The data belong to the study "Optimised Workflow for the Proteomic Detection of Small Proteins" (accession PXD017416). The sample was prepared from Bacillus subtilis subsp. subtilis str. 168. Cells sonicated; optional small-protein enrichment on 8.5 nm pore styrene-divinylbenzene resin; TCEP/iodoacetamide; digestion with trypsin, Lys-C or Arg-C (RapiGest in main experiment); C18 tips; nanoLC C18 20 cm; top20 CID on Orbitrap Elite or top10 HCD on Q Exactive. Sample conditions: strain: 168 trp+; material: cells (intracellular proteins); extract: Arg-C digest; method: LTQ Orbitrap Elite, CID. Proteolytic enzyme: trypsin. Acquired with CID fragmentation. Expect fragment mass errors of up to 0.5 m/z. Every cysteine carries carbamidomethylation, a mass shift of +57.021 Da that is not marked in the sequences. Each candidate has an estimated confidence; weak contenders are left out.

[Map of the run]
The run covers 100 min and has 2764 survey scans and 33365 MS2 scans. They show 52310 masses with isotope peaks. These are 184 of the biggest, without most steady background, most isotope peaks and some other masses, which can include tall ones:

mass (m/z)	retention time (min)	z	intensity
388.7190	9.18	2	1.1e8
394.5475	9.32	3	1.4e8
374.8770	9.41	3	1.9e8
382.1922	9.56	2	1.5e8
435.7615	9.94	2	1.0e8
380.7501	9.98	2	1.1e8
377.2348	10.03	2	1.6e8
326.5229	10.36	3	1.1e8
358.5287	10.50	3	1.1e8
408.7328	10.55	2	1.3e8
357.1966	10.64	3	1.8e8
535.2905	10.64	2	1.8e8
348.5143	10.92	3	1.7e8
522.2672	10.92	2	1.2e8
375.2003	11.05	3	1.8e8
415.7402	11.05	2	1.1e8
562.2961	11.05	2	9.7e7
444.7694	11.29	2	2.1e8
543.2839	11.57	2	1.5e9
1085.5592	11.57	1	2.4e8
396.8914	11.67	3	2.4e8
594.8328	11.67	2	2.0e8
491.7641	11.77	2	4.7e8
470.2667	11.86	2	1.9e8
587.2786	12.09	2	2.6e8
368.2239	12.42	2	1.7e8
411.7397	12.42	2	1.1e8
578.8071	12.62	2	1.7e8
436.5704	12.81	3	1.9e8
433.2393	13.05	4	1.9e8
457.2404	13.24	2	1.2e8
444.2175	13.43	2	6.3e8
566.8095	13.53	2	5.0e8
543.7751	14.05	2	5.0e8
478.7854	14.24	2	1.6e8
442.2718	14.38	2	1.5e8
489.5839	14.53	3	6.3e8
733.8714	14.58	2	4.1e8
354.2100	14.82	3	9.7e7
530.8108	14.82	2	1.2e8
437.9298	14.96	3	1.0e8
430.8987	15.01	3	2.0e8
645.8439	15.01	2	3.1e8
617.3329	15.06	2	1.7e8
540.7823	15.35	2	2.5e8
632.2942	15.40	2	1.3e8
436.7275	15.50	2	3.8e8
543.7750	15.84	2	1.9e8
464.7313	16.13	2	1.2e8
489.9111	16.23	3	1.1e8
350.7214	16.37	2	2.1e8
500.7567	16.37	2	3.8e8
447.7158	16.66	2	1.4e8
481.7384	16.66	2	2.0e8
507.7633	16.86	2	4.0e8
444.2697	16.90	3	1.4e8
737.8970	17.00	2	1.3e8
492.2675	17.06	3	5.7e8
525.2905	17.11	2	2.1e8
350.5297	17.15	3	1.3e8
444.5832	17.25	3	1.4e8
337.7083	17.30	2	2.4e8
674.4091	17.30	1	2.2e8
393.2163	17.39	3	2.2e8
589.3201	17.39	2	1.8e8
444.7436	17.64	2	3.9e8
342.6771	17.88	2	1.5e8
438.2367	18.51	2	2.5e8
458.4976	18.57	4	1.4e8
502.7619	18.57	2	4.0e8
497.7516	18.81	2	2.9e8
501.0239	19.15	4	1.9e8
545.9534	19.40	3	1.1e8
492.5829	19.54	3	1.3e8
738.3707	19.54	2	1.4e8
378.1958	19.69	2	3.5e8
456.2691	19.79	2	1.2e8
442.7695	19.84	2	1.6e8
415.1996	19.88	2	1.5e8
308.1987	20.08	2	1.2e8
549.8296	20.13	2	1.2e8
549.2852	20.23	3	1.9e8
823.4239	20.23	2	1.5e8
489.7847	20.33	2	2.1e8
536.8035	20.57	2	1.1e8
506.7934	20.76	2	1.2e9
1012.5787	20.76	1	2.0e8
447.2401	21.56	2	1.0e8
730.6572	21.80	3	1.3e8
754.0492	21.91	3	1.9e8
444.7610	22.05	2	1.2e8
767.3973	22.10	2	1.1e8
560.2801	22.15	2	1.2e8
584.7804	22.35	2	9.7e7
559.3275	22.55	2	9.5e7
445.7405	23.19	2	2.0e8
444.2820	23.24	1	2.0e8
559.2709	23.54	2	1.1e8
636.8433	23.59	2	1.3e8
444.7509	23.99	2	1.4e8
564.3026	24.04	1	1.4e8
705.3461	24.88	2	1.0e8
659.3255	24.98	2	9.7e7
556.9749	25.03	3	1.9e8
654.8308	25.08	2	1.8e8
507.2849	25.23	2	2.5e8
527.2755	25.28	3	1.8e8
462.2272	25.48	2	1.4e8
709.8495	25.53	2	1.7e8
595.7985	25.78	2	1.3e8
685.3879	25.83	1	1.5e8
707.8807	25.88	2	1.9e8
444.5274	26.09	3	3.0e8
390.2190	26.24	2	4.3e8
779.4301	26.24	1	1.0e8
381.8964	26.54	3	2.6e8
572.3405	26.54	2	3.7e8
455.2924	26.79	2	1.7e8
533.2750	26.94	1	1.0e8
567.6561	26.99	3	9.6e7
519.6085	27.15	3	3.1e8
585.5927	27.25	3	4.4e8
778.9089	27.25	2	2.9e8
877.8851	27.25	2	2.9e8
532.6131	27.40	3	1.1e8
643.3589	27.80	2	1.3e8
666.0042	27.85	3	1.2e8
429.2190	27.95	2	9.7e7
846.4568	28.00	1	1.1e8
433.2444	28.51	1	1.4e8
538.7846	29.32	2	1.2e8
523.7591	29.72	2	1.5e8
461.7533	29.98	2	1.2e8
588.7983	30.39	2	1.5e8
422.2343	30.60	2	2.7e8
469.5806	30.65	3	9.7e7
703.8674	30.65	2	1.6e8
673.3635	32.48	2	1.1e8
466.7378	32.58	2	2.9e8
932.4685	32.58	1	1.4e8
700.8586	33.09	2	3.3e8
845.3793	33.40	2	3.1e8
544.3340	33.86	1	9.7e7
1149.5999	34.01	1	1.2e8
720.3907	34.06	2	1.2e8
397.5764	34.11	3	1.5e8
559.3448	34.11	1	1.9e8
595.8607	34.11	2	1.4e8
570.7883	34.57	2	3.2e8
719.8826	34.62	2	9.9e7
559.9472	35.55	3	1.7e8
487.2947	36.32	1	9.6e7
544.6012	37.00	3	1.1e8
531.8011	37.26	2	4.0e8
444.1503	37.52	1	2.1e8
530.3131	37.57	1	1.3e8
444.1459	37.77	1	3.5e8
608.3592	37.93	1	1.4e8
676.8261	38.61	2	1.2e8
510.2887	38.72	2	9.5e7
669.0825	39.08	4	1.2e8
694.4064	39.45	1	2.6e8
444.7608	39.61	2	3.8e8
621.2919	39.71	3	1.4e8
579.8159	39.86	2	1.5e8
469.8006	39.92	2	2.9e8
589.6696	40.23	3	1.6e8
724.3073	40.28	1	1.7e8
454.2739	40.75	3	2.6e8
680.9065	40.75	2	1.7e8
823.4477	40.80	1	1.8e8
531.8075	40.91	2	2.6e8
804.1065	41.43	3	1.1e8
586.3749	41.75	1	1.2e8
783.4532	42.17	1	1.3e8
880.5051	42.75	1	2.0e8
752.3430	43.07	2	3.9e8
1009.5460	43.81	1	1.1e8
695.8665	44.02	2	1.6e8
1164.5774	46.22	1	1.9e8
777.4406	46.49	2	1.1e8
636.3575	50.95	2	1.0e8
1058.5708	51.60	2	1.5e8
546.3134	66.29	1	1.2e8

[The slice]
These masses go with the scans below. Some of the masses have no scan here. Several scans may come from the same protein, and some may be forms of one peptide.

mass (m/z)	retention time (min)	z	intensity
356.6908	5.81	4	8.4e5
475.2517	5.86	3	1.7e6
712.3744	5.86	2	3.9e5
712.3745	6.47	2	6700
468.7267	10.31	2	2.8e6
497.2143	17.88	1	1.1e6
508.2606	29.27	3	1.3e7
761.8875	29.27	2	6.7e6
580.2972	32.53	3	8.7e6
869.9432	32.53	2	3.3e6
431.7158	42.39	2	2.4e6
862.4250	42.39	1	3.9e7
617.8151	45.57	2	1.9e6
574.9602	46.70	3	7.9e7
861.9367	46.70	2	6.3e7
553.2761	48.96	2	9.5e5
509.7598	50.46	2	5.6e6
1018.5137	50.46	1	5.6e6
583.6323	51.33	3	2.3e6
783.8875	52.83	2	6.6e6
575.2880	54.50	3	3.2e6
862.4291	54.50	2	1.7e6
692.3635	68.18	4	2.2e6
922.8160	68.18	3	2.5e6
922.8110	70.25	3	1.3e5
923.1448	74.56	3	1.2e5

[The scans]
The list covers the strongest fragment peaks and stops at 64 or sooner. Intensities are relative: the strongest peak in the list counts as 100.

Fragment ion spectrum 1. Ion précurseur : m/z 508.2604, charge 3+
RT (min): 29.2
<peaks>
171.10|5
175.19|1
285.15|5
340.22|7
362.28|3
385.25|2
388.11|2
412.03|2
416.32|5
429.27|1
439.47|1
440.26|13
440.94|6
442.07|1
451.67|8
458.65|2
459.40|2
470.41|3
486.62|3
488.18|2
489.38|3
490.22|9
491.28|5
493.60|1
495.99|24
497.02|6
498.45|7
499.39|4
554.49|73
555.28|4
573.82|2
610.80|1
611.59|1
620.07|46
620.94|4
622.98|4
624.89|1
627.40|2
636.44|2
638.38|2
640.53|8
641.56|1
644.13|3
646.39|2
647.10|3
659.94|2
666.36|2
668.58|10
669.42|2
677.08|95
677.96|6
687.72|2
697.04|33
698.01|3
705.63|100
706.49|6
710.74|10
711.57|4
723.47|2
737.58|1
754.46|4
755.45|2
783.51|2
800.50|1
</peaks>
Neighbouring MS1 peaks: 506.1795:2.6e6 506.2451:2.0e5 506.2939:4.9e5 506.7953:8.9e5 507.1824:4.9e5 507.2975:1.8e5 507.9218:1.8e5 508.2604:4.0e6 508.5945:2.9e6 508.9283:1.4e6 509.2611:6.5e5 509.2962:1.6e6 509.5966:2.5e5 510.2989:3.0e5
Assignments: b(2) at 171.10; b(3) at 285.15; b(4) at 416.32; y(8)++ at 440.26; y(12)+++ at 451.67; y(4)-H2O at 490.22; y(9)-H2O++ at 495.99; y(10)++ at 554.49; y(11)++ at 620.07; y(12)++ at 677.08; y(13)++ at 705.63; y(6) at 723.47
Peptide: LGNMVEGVSKGFER, 99%
Protein: Large ribosomal subunit protein uL6 (rplF, P46898)

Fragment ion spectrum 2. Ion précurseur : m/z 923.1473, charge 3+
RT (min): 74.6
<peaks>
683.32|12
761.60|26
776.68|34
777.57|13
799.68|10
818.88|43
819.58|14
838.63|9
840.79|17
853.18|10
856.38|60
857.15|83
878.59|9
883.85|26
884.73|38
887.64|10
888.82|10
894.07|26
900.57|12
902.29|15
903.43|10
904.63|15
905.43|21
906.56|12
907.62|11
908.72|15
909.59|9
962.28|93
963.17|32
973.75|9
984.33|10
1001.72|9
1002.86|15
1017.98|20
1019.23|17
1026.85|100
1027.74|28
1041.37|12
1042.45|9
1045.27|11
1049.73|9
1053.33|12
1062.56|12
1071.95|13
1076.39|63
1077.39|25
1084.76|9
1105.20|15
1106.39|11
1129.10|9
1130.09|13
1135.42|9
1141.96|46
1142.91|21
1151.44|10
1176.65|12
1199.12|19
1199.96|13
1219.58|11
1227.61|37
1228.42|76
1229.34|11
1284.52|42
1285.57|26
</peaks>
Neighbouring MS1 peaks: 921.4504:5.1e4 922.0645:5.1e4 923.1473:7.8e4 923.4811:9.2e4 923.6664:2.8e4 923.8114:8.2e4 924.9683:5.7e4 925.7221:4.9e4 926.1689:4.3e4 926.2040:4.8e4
Assignments: y(14)++ at 776.68; y(23)+++ at 818.88; y(15)++ at 840.79; b(9) at 902.29; b(9) isotope at 903.43; y(18)++ at 962.28; y(19)++ at 1026.85; y(10) at 1062.56; y(20)++ at 1076.39; y(21)++ at 1141.96; y(22)++ at 1199.12; y(23)++ at 1227.61; y(24)++ at 1284.52
Peptide: SLLGN[+0.9840]MVEGVSKGFERGLELVGVGYR, 60%
Protein: Large ribosomal subunit protein uL6 (rplF, P46898), if the peptide is right

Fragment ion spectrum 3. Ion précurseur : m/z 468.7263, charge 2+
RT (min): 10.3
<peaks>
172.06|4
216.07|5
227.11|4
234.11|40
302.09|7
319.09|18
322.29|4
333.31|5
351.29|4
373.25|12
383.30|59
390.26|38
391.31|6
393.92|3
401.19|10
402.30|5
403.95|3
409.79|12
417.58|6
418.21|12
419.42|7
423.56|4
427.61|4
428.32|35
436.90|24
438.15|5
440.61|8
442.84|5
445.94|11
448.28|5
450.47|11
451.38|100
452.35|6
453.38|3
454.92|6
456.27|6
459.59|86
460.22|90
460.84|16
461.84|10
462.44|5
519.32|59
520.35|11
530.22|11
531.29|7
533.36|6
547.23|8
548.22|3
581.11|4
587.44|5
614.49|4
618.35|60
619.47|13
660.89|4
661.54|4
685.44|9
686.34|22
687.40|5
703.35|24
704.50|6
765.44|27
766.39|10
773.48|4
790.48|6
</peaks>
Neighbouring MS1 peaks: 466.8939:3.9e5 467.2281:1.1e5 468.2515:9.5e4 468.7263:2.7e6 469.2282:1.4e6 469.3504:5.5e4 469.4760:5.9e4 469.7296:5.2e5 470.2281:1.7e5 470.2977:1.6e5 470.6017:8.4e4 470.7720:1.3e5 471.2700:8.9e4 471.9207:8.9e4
Assignments: b(2) at 172.06; y(2) at 234.11; b(3)-NH3 at 302.09; b(3) at 319.09; y(3) at 333.31; y(4)-NH3 at 373.25; y(7)++ at 383.30; y(4) at 390.26; y(4) isotope at 391.31; b(4)-NH3 at 401.19; b(4) at 418.21; p-H2O++ at 460.22; y(5) at 519.32; y(5) isotope at 520.35; b(5)-NH3 at 530.22; b(5) at 547.23; b(5) isotope at 548.22; y(6) at 618.35; y(6) isotope at 619.47; b(7)-NH3 at 686.34; b(7)-NH3 isotope at 687.40; b(7) at 703.35; b(7) isotope at 704.50; y(7) at 765.44; y(7) isotope at 766.39; b(8) at 790.48
Peptide: GNM[+15.9949]VEGVSK, 99%
Protein: Large ribosomal subunit protein uL6 (rplF, P46898)

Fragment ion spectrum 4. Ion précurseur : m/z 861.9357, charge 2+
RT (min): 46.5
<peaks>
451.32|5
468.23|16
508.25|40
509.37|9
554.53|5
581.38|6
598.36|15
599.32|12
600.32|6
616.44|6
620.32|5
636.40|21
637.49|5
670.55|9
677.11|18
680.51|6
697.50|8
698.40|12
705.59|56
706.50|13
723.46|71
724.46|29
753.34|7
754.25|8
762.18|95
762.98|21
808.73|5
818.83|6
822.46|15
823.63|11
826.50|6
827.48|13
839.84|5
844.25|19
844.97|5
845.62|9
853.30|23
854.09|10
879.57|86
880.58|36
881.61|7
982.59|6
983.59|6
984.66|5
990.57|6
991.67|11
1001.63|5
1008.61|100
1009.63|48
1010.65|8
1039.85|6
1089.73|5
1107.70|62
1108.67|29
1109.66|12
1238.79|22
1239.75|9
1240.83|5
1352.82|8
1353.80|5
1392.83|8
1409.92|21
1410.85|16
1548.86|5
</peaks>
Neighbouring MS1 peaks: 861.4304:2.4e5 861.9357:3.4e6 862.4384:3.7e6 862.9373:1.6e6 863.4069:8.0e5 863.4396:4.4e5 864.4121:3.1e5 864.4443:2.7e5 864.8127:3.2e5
Relative to scan 1, this peptide measures about 200.10 Da heavier. Recurring here: scan 1's y(6), y(10)++, y(12)++ and y(13)++. Shifted by that mass: that scan's b(4) to 616.44 (b(6) here).
Assignments: y(3) at 451.32; b(5)-NH3 at 468.23; y(4) at 508.25; y(4) isotope at 509.37; y(10)++ at 554.53; b(6)-H2O at 598.36; b(6) at 616.44; y(5) at 636.40; y(5) isotope at 637.49; y(12)++ at 677.11; b(7)-H2O at 697.50; b(7)-NH3 at 698.40; y(13)++ at 705.59; y(6) at 723.46; y(6) isotope at 724.46; y(14)++ at 762.18; y(15)++ at 818.83; y(7) at 822.46; b(8)-H2O at 826.50; b(8)-NH3 at 827.48; p-H2O++ at 853.30; y(8) at 879.57; y(8) isotope at 880.58; b(10)-H2O at 982.59; b(10)-NH3 at 983.59; y(9)-H2O at 990.57; y(9)-NH3 at 991.67; y(9) at 1008.61; y(9) isotope at 1009.63; y(10)-H2O at 1089.73; y(10) at 1107.70; y(10) isotope at 1108.67; y(11) at 1238.79; y(11) isotope at 1239.75; y(12) at 1352.82; y(12) isotope at 1353.80; y(13)-NH3 at 1392.83; y(13) at 1409.92; y(13) isotope at 1410.85; b(15) at 1548.86
Peptide: SLLGNMVEGVSKGFER, 99%
Protein: Large ribosomal subunit protein uL6 (rplF, P46898)

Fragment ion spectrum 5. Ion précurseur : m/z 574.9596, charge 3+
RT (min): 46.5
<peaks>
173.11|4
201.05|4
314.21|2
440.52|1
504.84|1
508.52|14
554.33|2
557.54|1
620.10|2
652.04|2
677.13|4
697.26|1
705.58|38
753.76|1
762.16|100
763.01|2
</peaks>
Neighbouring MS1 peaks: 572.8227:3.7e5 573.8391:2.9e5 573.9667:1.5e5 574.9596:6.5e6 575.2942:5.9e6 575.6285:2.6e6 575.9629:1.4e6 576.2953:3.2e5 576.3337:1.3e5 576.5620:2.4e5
The same neutral mass as scan 4, in a different charge state and at about the same time. Recurring here: that scan's y(12)++, y(13)++ and y(14)++.
Assignments: a(2) at 173.11; b(2) at 201.05; b(3) at 314.21; y(14)+++ or y(4) at 508.52; y(11)++ at 620.10; y(12)++ at 677.13; y(13)++ at 705.58; y(14)++ at 762.16
Peptide: SLLGNMVEGVSKGFER, 99%
Protein: Large ribosomal subunit protein uL6 (rplF, P46898)

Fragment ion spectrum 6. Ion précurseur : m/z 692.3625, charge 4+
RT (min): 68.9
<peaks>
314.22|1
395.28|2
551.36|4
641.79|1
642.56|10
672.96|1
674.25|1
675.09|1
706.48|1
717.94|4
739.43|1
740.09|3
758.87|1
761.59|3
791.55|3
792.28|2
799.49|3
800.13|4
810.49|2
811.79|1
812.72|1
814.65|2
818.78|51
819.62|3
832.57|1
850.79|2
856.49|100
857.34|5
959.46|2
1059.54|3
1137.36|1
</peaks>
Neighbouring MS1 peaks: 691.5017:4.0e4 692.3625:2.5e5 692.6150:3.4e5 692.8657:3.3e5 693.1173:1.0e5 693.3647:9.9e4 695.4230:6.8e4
Assignments: y(5) at 551.36; y(20)+++ at 717.94; y(21)+++ at 761.59; b(23)+++ at 791.55; y(22)+++ at 799.49; b(24)+++ at 810.49; y(23)+++ at 818.78; y(24)+++ at 856.49
Peptide: SLLGNMVEGVSKGFERGLELVGVGYR, 90%
Protein: Large ribosomal subunit protein uL6 (rplF, P46898)

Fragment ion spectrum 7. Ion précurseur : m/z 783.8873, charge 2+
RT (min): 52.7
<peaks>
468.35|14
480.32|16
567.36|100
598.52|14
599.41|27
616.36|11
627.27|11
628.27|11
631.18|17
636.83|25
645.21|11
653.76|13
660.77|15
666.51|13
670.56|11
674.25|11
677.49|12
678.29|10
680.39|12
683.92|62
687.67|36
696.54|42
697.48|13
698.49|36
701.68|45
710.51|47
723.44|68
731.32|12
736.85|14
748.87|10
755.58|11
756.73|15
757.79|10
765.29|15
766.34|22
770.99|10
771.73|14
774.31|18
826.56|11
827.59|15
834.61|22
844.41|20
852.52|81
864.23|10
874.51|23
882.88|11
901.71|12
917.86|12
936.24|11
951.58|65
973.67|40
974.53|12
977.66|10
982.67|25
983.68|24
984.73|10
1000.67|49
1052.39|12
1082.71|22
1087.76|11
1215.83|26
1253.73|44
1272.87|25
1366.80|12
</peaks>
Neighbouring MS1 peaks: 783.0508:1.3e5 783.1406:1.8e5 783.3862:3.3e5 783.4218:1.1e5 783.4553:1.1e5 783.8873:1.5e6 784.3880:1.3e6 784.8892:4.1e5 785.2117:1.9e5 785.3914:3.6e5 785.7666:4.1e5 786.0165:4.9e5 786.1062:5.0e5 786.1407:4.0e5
Compared with scan 4, the neutral mass is about 156.10 Da lighter. The peaks in common include scan 4's b(6). Shifted by that mass: that scan's y(5) to 480.32 (y(4) here), y(6) to 567.36 (y(5) here), y(7) to 666.51 (y(6) here), y(8) to 723.44 (y(7) here), y(9) to 852.52 (y(8) here).
Assignments: b(5)-NH3 at 468.35; y(4) at 480.32; y(5) at 567.36; b(6)-NH3 at 599.41; b(6) at 616.36; y(6) at 666.51; y(13)++ at 683.92; b(7)-NH3 at 698.49; b(14)++ at 710.51; y(7) at 723.44; b(8)-H2O at 826.56; b(8)-NH3 at 827.59; y(8) at 852.52; b(9) at 901.71; y(9) at 951.58; b(10)-H2O at 982.67; b(10) at 1000.67; y(10) at 1082.71; b(11) at 1087.76; b(12) at 1215.83; y(12) at 1253.73; b(13) at 1272.87; y(13) at 1366.80
Peptide: SLLGNMVEGVSKGFE, 99%
Protein: Large ribosomal subunit protein uL6 (rplF, P46898)

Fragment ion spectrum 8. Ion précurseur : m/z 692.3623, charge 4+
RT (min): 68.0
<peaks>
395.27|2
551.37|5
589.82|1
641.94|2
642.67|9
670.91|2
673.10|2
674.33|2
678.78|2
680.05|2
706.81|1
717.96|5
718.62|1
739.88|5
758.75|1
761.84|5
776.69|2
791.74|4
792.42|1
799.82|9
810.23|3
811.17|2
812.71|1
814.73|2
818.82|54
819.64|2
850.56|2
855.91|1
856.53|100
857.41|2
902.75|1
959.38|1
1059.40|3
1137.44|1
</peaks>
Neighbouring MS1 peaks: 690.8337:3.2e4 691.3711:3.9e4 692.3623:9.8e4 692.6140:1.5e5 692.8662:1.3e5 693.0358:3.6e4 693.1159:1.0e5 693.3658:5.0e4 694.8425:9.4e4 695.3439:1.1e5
Same precursor as scan 6. Recurring here: scan 6's b(23)+++, y(5), y(20)+++, y(22)+++, y(23)+++ and y(24)+++.
Assignments: y(5) at 551.37; y(12)++ at 674.33; y(20)+++ at 717.96; y(14)++ at 776.69; b(23)+++ at 791.74; y(22)+++ at 799.82; y(23)+++ at 818.82; y(24)+++ at 856.53
Peptide: SLLGNMVEGVSKGFERGLELVGVGYR, 98%
Protein: Large ribosomal subunit protein uL6 (rplF, P46898)

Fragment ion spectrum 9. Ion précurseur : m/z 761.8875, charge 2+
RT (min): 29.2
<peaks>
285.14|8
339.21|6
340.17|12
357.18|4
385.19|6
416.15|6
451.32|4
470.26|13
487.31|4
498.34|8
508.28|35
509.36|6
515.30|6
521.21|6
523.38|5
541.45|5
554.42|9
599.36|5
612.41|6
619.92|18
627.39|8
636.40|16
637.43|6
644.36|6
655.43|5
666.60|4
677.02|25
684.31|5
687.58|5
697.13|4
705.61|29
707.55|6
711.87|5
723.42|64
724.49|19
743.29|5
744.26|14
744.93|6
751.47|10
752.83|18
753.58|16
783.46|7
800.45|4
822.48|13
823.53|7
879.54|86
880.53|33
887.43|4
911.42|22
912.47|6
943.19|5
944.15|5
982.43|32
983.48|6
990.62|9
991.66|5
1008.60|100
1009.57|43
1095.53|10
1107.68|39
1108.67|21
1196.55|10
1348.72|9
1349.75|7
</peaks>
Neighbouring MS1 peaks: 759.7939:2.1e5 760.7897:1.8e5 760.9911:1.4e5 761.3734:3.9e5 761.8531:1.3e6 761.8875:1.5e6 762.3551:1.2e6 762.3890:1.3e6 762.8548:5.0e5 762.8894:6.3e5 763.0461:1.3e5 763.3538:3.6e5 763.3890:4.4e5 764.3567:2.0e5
Same neutral mass as scan 1, in a different charge state and at about the same time. The peaks in common include scan 1's b(3), b(4), y(6), y(10)++, y(11)++, y(12)++ and y(13)++.
Assignments: b(3) at 285.14; b(4) at 416.15; y(3) at 451.32; a(5) at 487.31; b(5)-NH3 at 498.34; y(4) at 508.28; y(4) isotope at 509.36; b(5) at 515.30; y(10)++ at 554.42; y(11)++ at 619.92; b(6)-NH3 at 627.39; y(5) at 636.40; y(5) isotope at 637.43; b(6) at 644.36; y(12)++ at 677.02; b(7)-NH3 at 684.31; y(13)++ at 705.61; y(6) at 723.42; y(6) isotope at 724.49; p-H2O++ at 752.83; b(8)-NH3 at 783.46; b(8) at 800.45; y(7) at 822.48; y(7) isotope at 823.53; y(8) at 879.54; y(8) isotope at 880.53; b(9) at 887.43; y(9)-H2O at 990.62; y(9)-H2O isotope at 991.66; y(9) at 1008.60; y(9) isotope at 1009.57; y(10) at 1107.68; y(10) isotope at 1108.67; b(13) at 1348.72; b(13) isotope at 1349.75
Peptide: LGNMVEGVSKGFER, 99%
Protein: Large ribosomal subunit protein uL6 (rplF, P46898)

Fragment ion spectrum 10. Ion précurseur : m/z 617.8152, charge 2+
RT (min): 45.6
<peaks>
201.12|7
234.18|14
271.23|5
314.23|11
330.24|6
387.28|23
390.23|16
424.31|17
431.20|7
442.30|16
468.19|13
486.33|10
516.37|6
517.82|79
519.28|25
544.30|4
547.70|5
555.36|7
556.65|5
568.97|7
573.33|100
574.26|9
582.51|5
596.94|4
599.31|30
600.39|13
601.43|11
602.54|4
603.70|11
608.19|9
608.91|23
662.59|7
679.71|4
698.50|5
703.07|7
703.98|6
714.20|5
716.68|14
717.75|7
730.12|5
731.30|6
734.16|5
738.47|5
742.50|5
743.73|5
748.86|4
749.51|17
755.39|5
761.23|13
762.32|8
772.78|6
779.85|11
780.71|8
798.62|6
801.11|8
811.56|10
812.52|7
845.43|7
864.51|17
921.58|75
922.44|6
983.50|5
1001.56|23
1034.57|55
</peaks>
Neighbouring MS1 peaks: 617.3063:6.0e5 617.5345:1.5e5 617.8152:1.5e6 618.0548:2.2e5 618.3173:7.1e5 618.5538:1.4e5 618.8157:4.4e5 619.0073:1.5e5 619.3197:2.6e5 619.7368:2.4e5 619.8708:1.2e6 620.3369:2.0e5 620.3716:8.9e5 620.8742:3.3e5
Relative to scan 7, the neutral mass is about 332.14 Da lighter. Moved by the same mass, divided by the ion's charge: scan 7's y(12) to 921.58 (y(9) here), y(13) to 1034.57 (y(10) here), y(13)++ to 517.82 (y(10)++ here).
Assignments: b(2) at 201.12; y(2) at 234.18; b(3) at 314.23; y(4) at 390.23; b(5)-H2O at 468.19; b(5) at 486.33; y(10)++ at 517.82; y(5) at 519.28; b(6)-H2O at 599.31; p-H2O++ at 608.91; b(7)-H2O at 698.50; y(7) at 749.51; b(8) at 845.43; y(8) at 864.51; y(9) at 921.58; y(9) isotope at 922.44; b(10)-H2O at 983.50; b(10) at 1001.56; y(10) at 1034.57
Peptide: SLLGN[+0.9840]MVEGVSK, 99%
Protein: Large ribosomal subunit protein uL6 (rplF, P46898)

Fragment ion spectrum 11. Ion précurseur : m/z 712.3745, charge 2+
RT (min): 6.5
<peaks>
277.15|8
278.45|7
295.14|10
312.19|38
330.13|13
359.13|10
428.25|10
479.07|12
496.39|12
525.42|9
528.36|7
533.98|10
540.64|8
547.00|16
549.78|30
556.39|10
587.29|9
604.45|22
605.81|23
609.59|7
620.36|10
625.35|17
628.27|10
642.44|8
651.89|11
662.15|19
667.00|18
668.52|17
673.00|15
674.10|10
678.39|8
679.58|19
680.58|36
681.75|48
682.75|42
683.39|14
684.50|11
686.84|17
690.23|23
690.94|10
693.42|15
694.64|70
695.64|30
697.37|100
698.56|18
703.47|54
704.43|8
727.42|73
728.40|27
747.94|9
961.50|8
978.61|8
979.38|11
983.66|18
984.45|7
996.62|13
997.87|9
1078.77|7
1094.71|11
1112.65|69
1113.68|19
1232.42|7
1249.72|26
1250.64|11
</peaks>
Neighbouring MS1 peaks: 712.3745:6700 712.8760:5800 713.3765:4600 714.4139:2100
Assignments: y(2) at 312.19; b(4) at 428.25; b(5) at 525.42; y(11)++ at 662.15; y(5) at 697.37; y(5) isotope at 698.56; p-H2O++ at 703.47; b(7) at 727.42; b(7) isotope at 728.40; b(9) at 983.66; y(8) at 996.62; b(10) at 1112.65; b(10) isotope at 1113.68; b(11) at 1249.72; b(11) isotope at 1250.64
Peptide: TVARPSDQKEHR, 99%
Protein: Large ribosomal subunit protein uL6 (rplF, P46898)

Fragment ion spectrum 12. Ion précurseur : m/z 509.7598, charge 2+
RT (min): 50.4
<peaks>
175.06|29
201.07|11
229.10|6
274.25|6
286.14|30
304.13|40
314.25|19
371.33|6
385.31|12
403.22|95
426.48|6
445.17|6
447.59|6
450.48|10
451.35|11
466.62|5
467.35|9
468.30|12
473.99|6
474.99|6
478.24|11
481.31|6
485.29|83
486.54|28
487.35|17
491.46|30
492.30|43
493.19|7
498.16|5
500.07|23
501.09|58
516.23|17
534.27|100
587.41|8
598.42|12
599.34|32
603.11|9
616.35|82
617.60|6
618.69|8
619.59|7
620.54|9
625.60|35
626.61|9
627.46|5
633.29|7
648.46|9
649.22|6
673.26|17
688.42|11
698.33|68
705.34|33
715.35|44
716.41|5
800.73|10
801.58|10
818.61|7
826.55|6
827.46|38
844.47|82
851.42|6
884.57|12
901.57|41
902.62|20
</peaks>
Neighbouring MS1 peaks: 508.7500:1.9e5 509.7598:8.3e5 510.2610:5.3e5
Relative to scan 7, this peptide measures about 548.25 Da lighter. Shared peaks include that scan's b(6) and b(9). Shifted by that mass: that scan's y(7) to 175.06 (y(2) here), y(8) to 304.13 (y(3) here), y(9) to 403.22 (y(4) here), y(10) to 534.27 (y(5) here), y(12) to 705.34 (y(7) here).
Assignments: y(2) at 175.06; b(2) at 201.07; a(3) at 286.14; y(3) at 304.13; b(3) at 314.25; b(4) at 371.33; y(4)-H2O at 385.31; y(4) at 403.22; b(5)-H2O at 467.35; b(5)-NH3 at 468.30; b(5) at 485.29; p-H2O++ at 501.09; y(5)-H2O at 516.23; y(5) at 534.27; b(6)-NH3 at 599.34; b(6) at 616.35; y(6) at 648.46; b(7)-NH3 at 698.33; y(7) at 705.34; b(7) at 715.35; b(7) isotope at 716.41; b(8)-H2O at 826.55; b(8)-NH3 at 827.46; b(8) at 844.47; b(9) at 901.57; b(9) isotope at 902.62
Peptide: SLLGNMVEGV, 99%
Protein: Large ribosomal subunit protein uL6 (rplF, P46898)

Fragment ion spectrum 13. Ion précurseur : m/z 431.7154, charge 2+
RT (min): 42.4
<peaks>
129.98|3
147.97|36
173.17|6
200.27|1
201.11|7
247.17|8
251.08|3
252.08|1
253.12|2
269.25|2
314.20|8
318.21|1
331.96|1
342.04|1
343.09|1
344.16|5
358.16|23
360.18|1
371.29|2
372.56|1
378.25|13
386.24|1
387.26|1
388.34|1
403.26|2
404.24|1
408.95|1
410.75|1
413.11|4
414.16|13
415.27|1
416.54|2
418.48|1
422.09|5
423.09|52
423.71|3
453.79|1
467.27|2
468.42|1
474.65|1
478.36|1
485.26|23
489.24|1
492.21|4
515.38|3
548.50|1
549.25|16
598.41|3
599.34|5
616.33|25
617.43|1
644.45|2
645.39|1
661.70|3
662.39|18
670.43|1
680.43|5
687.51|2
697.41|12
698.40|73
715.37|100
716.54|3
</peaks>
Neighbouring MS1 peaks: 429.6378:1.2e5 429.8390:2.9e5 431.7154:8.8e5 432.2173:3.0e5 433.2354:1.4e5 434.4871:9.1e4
Compared with scan 12, the neutral mass is about 156.09 Da lighter. Recurring here: that scan's b(2), b(3), b(5), b(6) and b(7). Shifted by that mass: that scan's y(3) to 147.97 (y(1) here), y(4) to 247.17 (y(2) here), y(5) to 378.25 (y(3) here), y(6) to 492.21 (y(4) here), y(7) to 549.25 (y(5) here).
Assignments: y(1)-H2O at 129.98; y(1) at 147.97; a(2) at 173.17; b(2) at 201.11; y(2) at 247.17; b(3) at 314.20; y(3) at 378.25; p-H2O++ at 423.09; b(5)-H2O at 467.27; b(5) at 485.26; y(4) at 492.21; y(5) at 549.25; b(6)-H2O at 598.41; b(6)-NH3 at 599.34; b(6) at 616.33; b(6) isotope at 617.43; y(6) at 662.39; b(7)-H2O at 697.41; b(7)-NH3 at 698.40; b(7) at 715.37; b(7) isotope at 716.54
Peptide: SLLGNMVE, 99%
Protein: Large ribosomal subunit protein uL6 (rplF, P46898)

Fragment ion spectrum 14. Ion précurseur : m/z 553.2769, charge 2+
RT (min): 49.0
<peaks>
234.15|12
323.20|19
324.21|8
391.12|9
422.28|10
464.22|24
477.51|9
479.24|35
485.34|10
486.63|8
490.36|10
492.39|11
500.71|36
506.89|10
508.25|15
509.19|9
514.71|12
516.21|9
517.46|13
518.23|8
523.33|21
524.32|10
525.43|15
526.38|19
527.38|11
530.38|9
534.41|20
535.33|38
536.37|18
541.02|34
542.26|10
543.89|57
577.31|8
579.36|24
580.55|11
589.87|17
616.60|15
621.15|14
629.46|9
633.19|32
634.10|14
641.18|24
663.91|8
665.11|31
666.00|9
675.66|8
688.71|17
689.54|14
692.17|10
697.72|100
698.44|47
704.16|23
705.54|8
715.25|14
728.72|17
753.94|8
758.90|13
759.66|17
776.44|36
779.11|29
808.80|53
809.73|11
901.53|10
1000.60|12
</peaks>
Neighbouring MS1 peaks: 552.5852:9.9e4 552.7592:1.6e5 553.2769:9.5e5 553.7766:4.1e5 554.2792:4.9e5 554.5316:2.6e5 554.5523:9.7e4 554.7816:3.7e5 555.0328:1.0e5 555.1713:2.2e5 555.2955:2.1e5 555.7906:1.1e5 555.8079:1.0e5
Compared with scan 12, the neutral mass is about 87.03 Da heavier. Shared peaks include scan 12's b(5), b(7) and b(9). Shifted by that mass: scan 12's y(3) to 391.12 (y(4) here), y(4) to 490.36 (y(5) here), y(5) to 621.15 (y(6) here).
Assignments: y(4) at 391.12; b(5) at 485.34; y(5) at 490.36; p-H2O++ at 543.89; y(6) at 621.15; b(7) at 715.25; b(9) at 901.53; b(10) at 1000.60
Peptide: SLLGNMVEGVS, 98%
Protein: Large ribosomal subunit protein uL6 (rplF, P46898)

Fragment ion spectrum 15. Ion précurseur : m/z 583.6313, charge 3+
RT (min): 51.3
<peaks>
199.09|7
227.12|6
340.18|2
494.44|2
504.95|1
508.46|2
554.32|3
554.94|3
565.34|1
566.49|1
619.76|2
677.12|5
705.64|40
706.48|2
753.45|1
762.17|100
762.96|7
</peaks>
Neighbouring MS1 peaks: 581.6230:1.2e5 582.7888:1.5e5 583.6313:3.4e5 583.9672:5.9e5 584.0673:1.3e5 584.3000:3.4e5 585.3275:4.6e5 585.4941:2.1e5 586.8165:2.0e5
Assignments: b(2) at 227.12; b(3) at 340.18; b(5)-NH3 at 494.44; y(10)++ at 554.32; y(12)++ at 677.12; y(13)++ at 705.64; y(14)++ at 762.17
Peptide: [+26.0157]-SLLGNMVEGVSKGFER, 35%
Protein: Large ribosomal subunit protein uL6 (rplF, P46898), if the peptide is right

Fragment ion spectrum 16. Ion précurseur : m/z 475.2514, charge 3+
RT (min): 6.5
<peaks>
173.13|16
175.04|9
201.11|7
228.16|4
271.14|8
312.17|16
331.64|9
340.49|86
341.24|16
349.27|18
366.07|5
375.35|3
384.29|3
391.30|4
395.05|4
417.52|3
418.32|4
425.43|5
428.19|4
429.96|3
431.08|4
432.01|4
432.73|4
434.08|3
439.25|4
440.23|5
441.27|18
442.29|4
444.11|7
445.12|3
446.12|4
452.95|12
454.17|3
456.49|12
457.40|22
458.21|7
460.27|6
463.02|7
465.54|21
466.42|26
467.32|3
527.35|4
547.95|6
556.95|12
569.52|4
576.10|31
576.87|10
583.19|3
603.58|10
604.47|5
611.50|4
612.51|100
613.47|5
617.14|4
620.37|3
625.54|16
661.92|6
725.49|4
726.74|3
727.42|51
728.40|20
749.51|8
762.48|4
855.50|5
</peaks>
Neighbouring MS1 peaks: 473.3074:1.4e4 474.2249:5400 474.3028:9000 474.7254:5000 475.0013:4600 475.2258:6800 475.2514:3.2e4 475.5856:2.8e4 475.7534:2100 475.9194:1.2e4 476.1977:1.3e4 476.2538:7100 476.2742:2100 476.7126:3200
The same neutral mass as scan 11, in a different charge state and at about the same time. Recurring here: scan 11's b(7), y(2) and y(11)++.
Assignments: a(2) at 173.13; y(1) at 175.04; b(2) at 201.11; y(2) at 312.17; y(5)++ at 349.27; y(3) at 441.27; y(3) isotope at 442.29; b(10)++ at 556.95; y(10)++ at 612.51; b(11)++ at 625.54; y(11)++ at 661.92; b(7) at 727.42; b(7) isotope at 728.40; b(8) at 855.50
Peptide: TVARPSDQKEHR, 99%
Protein: Large ribosomal subunit protein uL6 (rplF, P46898)

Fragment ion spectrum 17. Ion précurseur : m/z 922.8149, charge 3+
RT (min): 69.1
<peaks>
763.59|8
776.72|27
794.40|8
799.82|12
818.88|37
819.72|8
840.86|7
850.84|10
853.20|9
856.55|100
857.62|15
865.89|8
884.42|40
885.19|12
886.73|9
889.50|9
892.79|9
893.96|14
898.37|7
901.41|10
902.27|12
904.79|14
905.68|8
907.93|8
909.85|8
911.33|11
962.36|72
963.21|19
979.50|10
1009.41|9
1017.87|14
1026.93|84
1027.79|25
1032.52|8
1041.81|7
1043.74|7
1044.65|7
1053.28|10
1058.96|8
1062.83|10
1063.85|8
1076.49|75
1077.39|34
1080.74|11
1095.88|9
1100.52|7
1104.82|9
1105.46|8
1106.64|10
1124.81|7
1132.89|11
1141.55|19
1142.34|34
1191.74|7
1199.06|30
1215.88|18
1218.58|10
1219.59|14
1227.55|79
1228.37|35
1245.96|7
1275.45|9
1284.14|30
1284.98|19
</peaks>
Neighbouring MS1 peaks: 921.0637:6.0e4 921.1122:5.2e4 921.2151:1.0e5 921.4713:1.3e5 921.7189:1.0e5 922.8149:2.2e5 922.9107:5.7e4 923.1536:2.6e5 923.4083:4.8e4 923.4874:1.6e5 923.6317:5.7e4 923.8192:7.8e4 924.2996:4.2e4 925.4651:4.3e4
Relative to scan 5, this peptide measures about 1043.57 Da heavier. Moved by the same mass, divided by the ion's charge: that scan's y(11)++ to 1141.55 (y(21)++ here), y(13)++ to 1227.55 (y(23)++ here), y(14)++ to 1284.14 (y(24)++ here).
Assignments: y(7) at 763.59; y(14)++ at 776.72; b(16)++ at 853.20; y(24)+++ at 856.55; y(16)++ or b(9)-NH3 at 884.42; b(9) at 901.41; y(18)++ at 962.36; y(19)++ at 1026.93; y(10)-H2O at 1044.65; b(20)++ at 1058.96; y(20)++ at 1076.49; y(21)++ at 1141.55; y(11) at 1218.58; y(23)++ at 1227.55; y(24)++ at 1284.14
Peptide: SLLGNMVEGVSKGFERGLELVGVGYR, 99%
Protein: Large ribosomal subunit protein uL6 (rplF, P46898)

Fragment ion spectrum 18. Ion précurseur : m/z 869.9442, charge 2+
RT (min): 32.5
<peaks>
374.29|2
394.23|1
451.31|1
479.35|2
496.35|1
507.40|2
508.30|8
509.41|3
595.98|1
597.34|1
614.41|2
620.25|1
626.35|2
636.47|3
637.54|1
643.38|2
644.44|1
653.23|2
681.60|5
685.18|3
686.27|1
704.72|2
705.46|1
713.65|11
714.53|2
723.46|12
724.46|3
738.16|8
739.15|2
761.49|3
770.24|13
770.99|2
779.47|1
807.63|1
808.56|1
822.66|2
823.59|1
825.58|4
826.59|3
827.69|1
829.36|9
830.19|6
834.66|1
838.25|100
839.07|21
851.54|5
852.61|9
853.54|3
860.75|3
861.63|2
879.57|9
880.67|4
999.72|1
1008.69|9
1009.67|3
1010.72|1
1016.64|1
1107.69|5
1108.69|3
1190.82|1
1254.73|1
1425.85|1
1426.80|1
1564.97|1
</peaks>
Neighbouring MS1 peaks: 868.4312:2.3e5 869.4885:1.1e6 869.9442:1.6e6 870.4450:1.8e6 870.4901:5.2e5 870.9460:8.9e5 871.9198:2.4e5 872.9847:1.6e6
Against scan 5, the neutral mass is about 16.02 Da heavier. Shifted by that mass, divided by the ion's charge: scan 5's y(12)++ to 685.18, y(13)++ to 713.65, y(14)++ to 770.24.
Assignments: y(3) at 451.31; y(4) at 508.30; y(4) isotope at 509.41; y(5) at 636.47; y(5) isotope at 637.54; y(12)++ at 685.18; y(13)++ at 713.65; y(6) at 723.46; y(6) isotope at 724.46; y(14)++ at 770.24; y(8) at 879.57; y(8) isotope at 880.67; y(9) at 1008.69; y(9) isotope at 1009.67; b(10) at 1016.64; y(10) at 1107.69; y(10) isotope at 1108.69
Peptide: SLLGNM[+15.9949]VEGVSKGFER, 99%
Protein: Large ribosomal subunit protein uL6 (rplF, P46898)

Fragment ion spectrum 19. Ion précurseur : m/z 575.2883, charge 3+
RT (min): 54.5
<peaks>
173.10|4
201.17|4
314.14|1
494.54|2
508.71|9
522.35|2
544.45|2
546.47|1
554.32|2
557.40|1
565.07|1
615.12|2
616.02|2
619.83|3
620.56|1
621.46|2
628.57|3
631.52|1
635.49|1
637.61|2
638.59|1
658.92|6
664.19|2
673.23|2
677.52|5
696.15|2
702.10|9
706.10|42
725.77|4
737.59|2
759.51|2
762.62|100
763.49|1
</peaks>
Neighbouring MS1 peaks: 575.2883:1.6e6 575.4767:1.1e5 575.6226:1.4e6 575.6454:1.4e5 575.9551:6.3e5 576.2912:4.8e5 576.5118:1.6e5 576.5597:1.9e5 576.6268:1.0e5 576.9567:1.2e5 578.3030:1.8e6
Compared with scan 5, this peptide measures about 0.99 Da heavier. The peaks in common include scan 5's b(2), y(11)++, y(12)++ and y(14)++.
Assignments: a(2) at 173.10; b(2) at 201.17; y(14)+++ at 508.71; y(10)++ at 554.32; y(11)++ at 619.83; b(13)-H2O++ at 628.57; y(12)++ at 677.52; b(14)-H2O++ at 702.10; y(13)++ at 706.10; y(14)++ at 762.62
Peptide: SLLGN[+0.9840]MVEGVSKGFER, 85%
Protein: Large ribosomal subunit protein uL6 (rplF, P46898)

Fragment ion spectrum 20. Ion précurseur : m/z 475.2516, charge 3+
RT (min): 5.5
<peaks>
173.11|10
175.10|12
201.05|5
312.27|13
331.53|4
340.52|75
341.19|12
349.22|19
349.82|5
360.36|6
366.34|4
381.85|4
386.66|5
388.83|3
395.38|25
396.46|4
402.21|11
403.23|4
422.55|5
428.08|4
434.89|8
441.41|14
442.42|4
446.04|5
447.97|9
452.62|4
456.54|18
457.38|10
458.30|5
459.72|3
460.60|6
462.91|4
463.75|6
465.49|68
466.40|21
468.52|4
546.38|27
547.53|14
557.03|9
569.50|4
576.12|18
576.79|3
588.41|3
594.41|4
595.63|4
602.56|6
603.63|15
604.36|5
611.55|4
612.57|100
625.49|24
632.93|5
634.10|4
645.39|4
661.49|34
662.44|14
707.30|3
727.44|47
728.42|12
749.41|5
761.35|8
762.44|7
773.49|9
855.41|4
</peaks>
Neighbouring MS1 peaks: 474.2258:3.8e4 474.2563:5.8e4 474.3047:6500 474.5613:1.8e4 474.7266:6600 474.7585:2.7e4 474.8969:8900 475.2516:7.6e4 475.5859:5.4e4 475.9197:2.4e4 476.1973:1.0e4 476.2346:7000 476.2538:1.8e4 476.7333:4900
The same precursor as scan 16. Recurring here: scan 16's b(8), b(10)++, b(11)++, y(1), y(2), y(3), y(5)++ and y(11)++.
Assignments: a(2) at 173.11; y(1) at 175.10; b(2) at 201.05; y(2) at 312.27; y(5)++ at 349.22; y(3) at 441.41; y(3) isotope at 442.42; b(10)++ at 557.03; y(4) at 569.50; y(10)-H2O++ at 603.63; y(10)++ or b(6) at 612.57; b(11)++ at 625.49; y(11)++ at 661.49; b(7) at 727.44; b(7) isotope at 728.42; b(8) at 855.41
Peptide: TVARPSDQKEHR, 99%
Protein: Large ribosomal subunit protein uL6 (rplF, P46898)

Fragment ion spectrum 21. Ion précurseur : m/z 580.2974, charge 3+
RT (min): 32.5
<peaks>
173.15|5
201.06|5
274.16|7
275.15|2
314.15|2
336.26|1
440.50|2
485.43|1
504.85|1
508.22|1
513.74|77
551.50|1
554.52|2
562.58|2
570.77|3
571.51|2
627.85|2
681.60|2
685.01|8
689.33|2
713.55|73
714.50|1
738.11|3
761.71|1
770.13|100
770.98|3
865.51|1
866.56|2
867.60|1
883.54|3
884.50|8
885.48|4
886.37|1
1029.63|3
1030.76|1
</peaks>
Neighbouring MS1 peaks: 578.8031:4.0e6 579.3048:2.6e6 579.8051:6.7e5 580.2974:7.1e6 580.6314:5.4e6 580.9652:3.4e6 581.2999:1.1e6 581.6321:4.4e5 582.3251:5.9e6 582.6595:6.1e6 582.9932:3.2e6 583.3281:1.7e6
Same neutral mass as scan 18, at another charge and at about the same time. Recurring here: that scan's y(12)++, y(13)++ and y(14)++.
Assignments: a(2) at 173.15; b(2) at 201.06; y(8)++ at 440.50; y(14)+++ at 513.74; y(10)++ at 554.52; y(12)++ at 685.01; y(13)++ at 713.55; y(14)++ at 770.13
Peptide: SLLGNM[+15.9949]VEGVSKGFER, 99%
Protein: Large ribosomal subunit protein uL6 (rplF, P46898)

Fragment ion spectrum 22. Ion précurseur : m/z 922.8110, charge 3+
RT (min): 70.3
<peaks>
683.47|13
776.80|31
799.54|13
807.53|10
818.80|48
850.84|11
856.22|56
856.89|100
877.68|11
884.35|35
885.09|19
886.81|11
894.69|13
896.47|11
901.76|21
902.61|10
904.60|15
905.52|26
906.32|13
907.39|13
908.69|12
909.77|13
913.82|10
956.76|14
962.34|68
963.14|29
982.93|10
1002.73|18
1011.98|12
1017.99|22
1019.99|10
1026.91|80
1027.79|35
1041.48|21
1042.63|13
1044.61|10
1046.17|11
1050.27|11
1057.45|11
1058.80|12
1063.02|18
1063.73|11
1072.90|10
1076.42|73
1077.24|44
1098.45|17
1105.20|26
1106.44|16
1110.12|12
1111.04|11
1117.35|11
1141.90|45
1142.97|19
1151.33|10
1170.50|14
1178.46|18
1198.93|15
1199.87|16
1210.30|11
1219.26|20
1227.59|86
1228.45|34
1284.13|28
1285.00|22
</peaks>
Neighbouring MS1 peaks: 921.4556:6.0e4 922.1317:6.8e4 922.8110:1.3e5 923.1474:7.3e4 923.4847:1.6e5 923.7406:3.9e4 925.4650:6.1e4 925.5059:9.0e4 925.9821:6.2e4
The same neutral mass as scan 8, in a different charge state, but 2 min later. Recurring here: that scan's y(14)++, y(23)+++ and y(24)+++.
Assignments: y(14)++ at 776.80; y(23)+++ at 818.80; y(24)+++ at 856.22; y(16)++ at 884.35; y(18)++ at 962.34; b(19)++ at 1002.73; y(19)++ at 1026.91; y(10)-H2O at 1044.61; y(20)++ at 1076.42; y(21)++ at 1141.90; y(22)++ at 1198.93; y(23)++ at 1227.59
Peptide: SLLGNMVEGVSKGFERGLELVGVGYR, 98%
Protein: Large ribosomal subunit protein uL6 (rplF, P46898)

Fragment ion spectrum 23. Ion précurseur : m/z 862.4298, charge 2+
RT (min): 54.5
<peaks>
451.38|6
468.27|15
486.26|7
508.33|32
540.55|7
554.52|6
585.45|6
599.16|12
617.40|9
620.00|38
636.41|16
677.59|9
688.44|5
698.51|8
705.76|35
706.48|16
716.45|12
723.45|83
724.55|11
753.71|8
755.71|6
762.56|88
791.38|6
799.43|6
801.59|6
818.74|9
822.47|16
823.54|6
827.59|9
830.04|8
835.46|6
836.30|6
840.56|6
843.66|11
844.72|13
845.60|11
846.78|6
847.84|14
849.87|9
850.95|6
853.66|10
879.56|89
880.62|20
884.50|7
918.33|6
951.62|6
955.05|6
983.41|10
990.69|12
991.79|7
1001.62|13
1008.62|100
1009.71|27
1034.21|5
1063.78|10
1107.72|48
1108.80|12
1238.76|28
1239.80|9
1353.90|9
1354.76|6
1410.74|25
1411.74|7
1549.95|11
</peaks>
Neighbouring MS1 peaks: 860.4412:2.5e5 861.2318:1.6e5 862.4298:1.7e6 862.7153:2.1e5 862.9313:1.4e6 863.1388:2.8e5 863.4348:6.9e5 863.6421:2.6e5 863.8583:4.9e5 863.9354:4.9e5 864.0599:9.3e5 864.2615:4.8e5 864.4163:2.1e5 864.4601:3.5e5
Same neutral mass as scan 19, at another charge and at about the same time. Shared peaks include scan 19's y(10)++, y(11)++, y(12)++, y(13)++ and y(14)++.
Assignments: y(3) at 451.38; b(5)-H2O at 468.27; b(5) at 486.26; y(4) at 508.33; y(10)++ at 554.52; b(6) at 617.40; y(11)++ at 620.00; y(5) at 636.41; y(12)++ at 677.59; a(7) at 688.44; b(7)-H2O at 698.51; y(13)++ at 705.76; y(6)-NH3 at 706.48; b(7) at 716.45; y(6) at 723.45; y(6) isotope at 724.55; y(14)++ at 762.56; y(7) at 822.47; y(7) isotope at 823.54; p-H2O++ at 853.66; y(8) at 879.56; y(8) isotope at 880.62; b(9)-H2O at 884.50; b(10) at 1001.62; y(9) at 1008.62; y(9) isotope at 1009.71; y(10) at 1107.72; y(10) isotope at 1108.80; y(11) at 1238.76; y(11) isotope at 1239.80; y(12) at 1353.90; y(12) isotope at 1354.76; y(13) at 1410.74; y(13) isotope at 1411.74; b(15) at 1549.95
Peptide: SLLGN[+0.9840]MVEGVSKGFER, 99%
Protein: Large ribosomal subunit protein uL6 (rplF, P46898)

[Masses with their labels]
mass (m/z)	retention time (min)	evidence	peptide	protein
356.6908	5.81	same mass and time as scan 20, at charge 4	TVARPSDQKEHR	rplF
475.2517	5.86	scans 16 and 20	TVARPSDQKEHR	rplF
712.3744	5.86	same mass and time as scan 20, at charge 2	TVARPSDQKEHR	rplF
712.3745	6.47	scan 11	TVARPSDQKEHR	rplF
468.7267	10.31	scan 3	GNM[+15.9949]VEGVSK	rplF
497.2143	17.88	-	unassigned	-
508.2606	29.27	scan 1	LGNMVEGVSKGFER	rplF
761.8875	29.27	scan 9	LGNMVEGVSKGFER	rplF
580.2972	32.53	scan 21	SLLGNM[+15.9949]VEGVSKGFER	rplF
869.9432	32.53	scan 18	SLLGNM[+15.9949]VEGVSKGFER	rplF
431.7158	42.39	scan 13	SLLGNMVE	rplF
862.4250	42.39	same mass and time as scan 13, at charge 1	SLLGNMVE	rplF
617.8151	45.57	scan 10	SLLGN[+0.9840]MVEGVSK	rplF
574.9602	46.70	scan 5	SLLGNMVEGVSKGFER	rplF
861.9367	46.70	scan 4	SLLGNMVEGVSKGFER	rplF
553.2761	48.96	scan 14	SLLGNMVEGVS	rplF
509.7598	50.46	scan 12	SLLGNMVEGV	rplF
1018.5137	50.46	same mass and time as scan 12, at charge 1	SLLGNMVEGV	rplF
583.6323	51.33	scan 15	[+26.0157]-SLLGNMVEGVSKGFER (only a guess)	rplF, if the peptide is right
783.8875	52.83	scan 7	SLLGNMVEGVSKGFE	rplF
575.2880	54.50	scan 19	SLLGN[+0.9840]MVEGVSKGFER	rplF
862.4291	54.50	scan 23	SLLGN[+0.9840]MVEGVSKGFER	rplF
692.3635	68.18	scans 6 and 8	SLLGNMVEGVSKGFERGLELVGVGYR	rplF
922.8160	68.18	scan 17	SLLGNMVEGVSKGFERGLELVGVGYR	rplF
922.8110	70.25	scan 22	SLLGNMVEGVSKGFERGLELVGVGYR	rplF
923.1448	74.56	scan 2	SLLGN[+0.9840]MVEGVSKGFERGLELVGVGYR (uncertain)	rplF, if the peptide is right

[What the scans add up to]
- Scans 1, 3, 4, 5, 6, 7, 8, 9, 10, 11, 12, 13, 14, 16, 17, 18, 19, 20, 21, 22 and 23: 10 peptides of Large ribosomal subunit protein uL6 (rplF, P46898). These scans cover residues 52-63 and 71-96 of its 179 residues. Scans 2 and 15 may belong here too.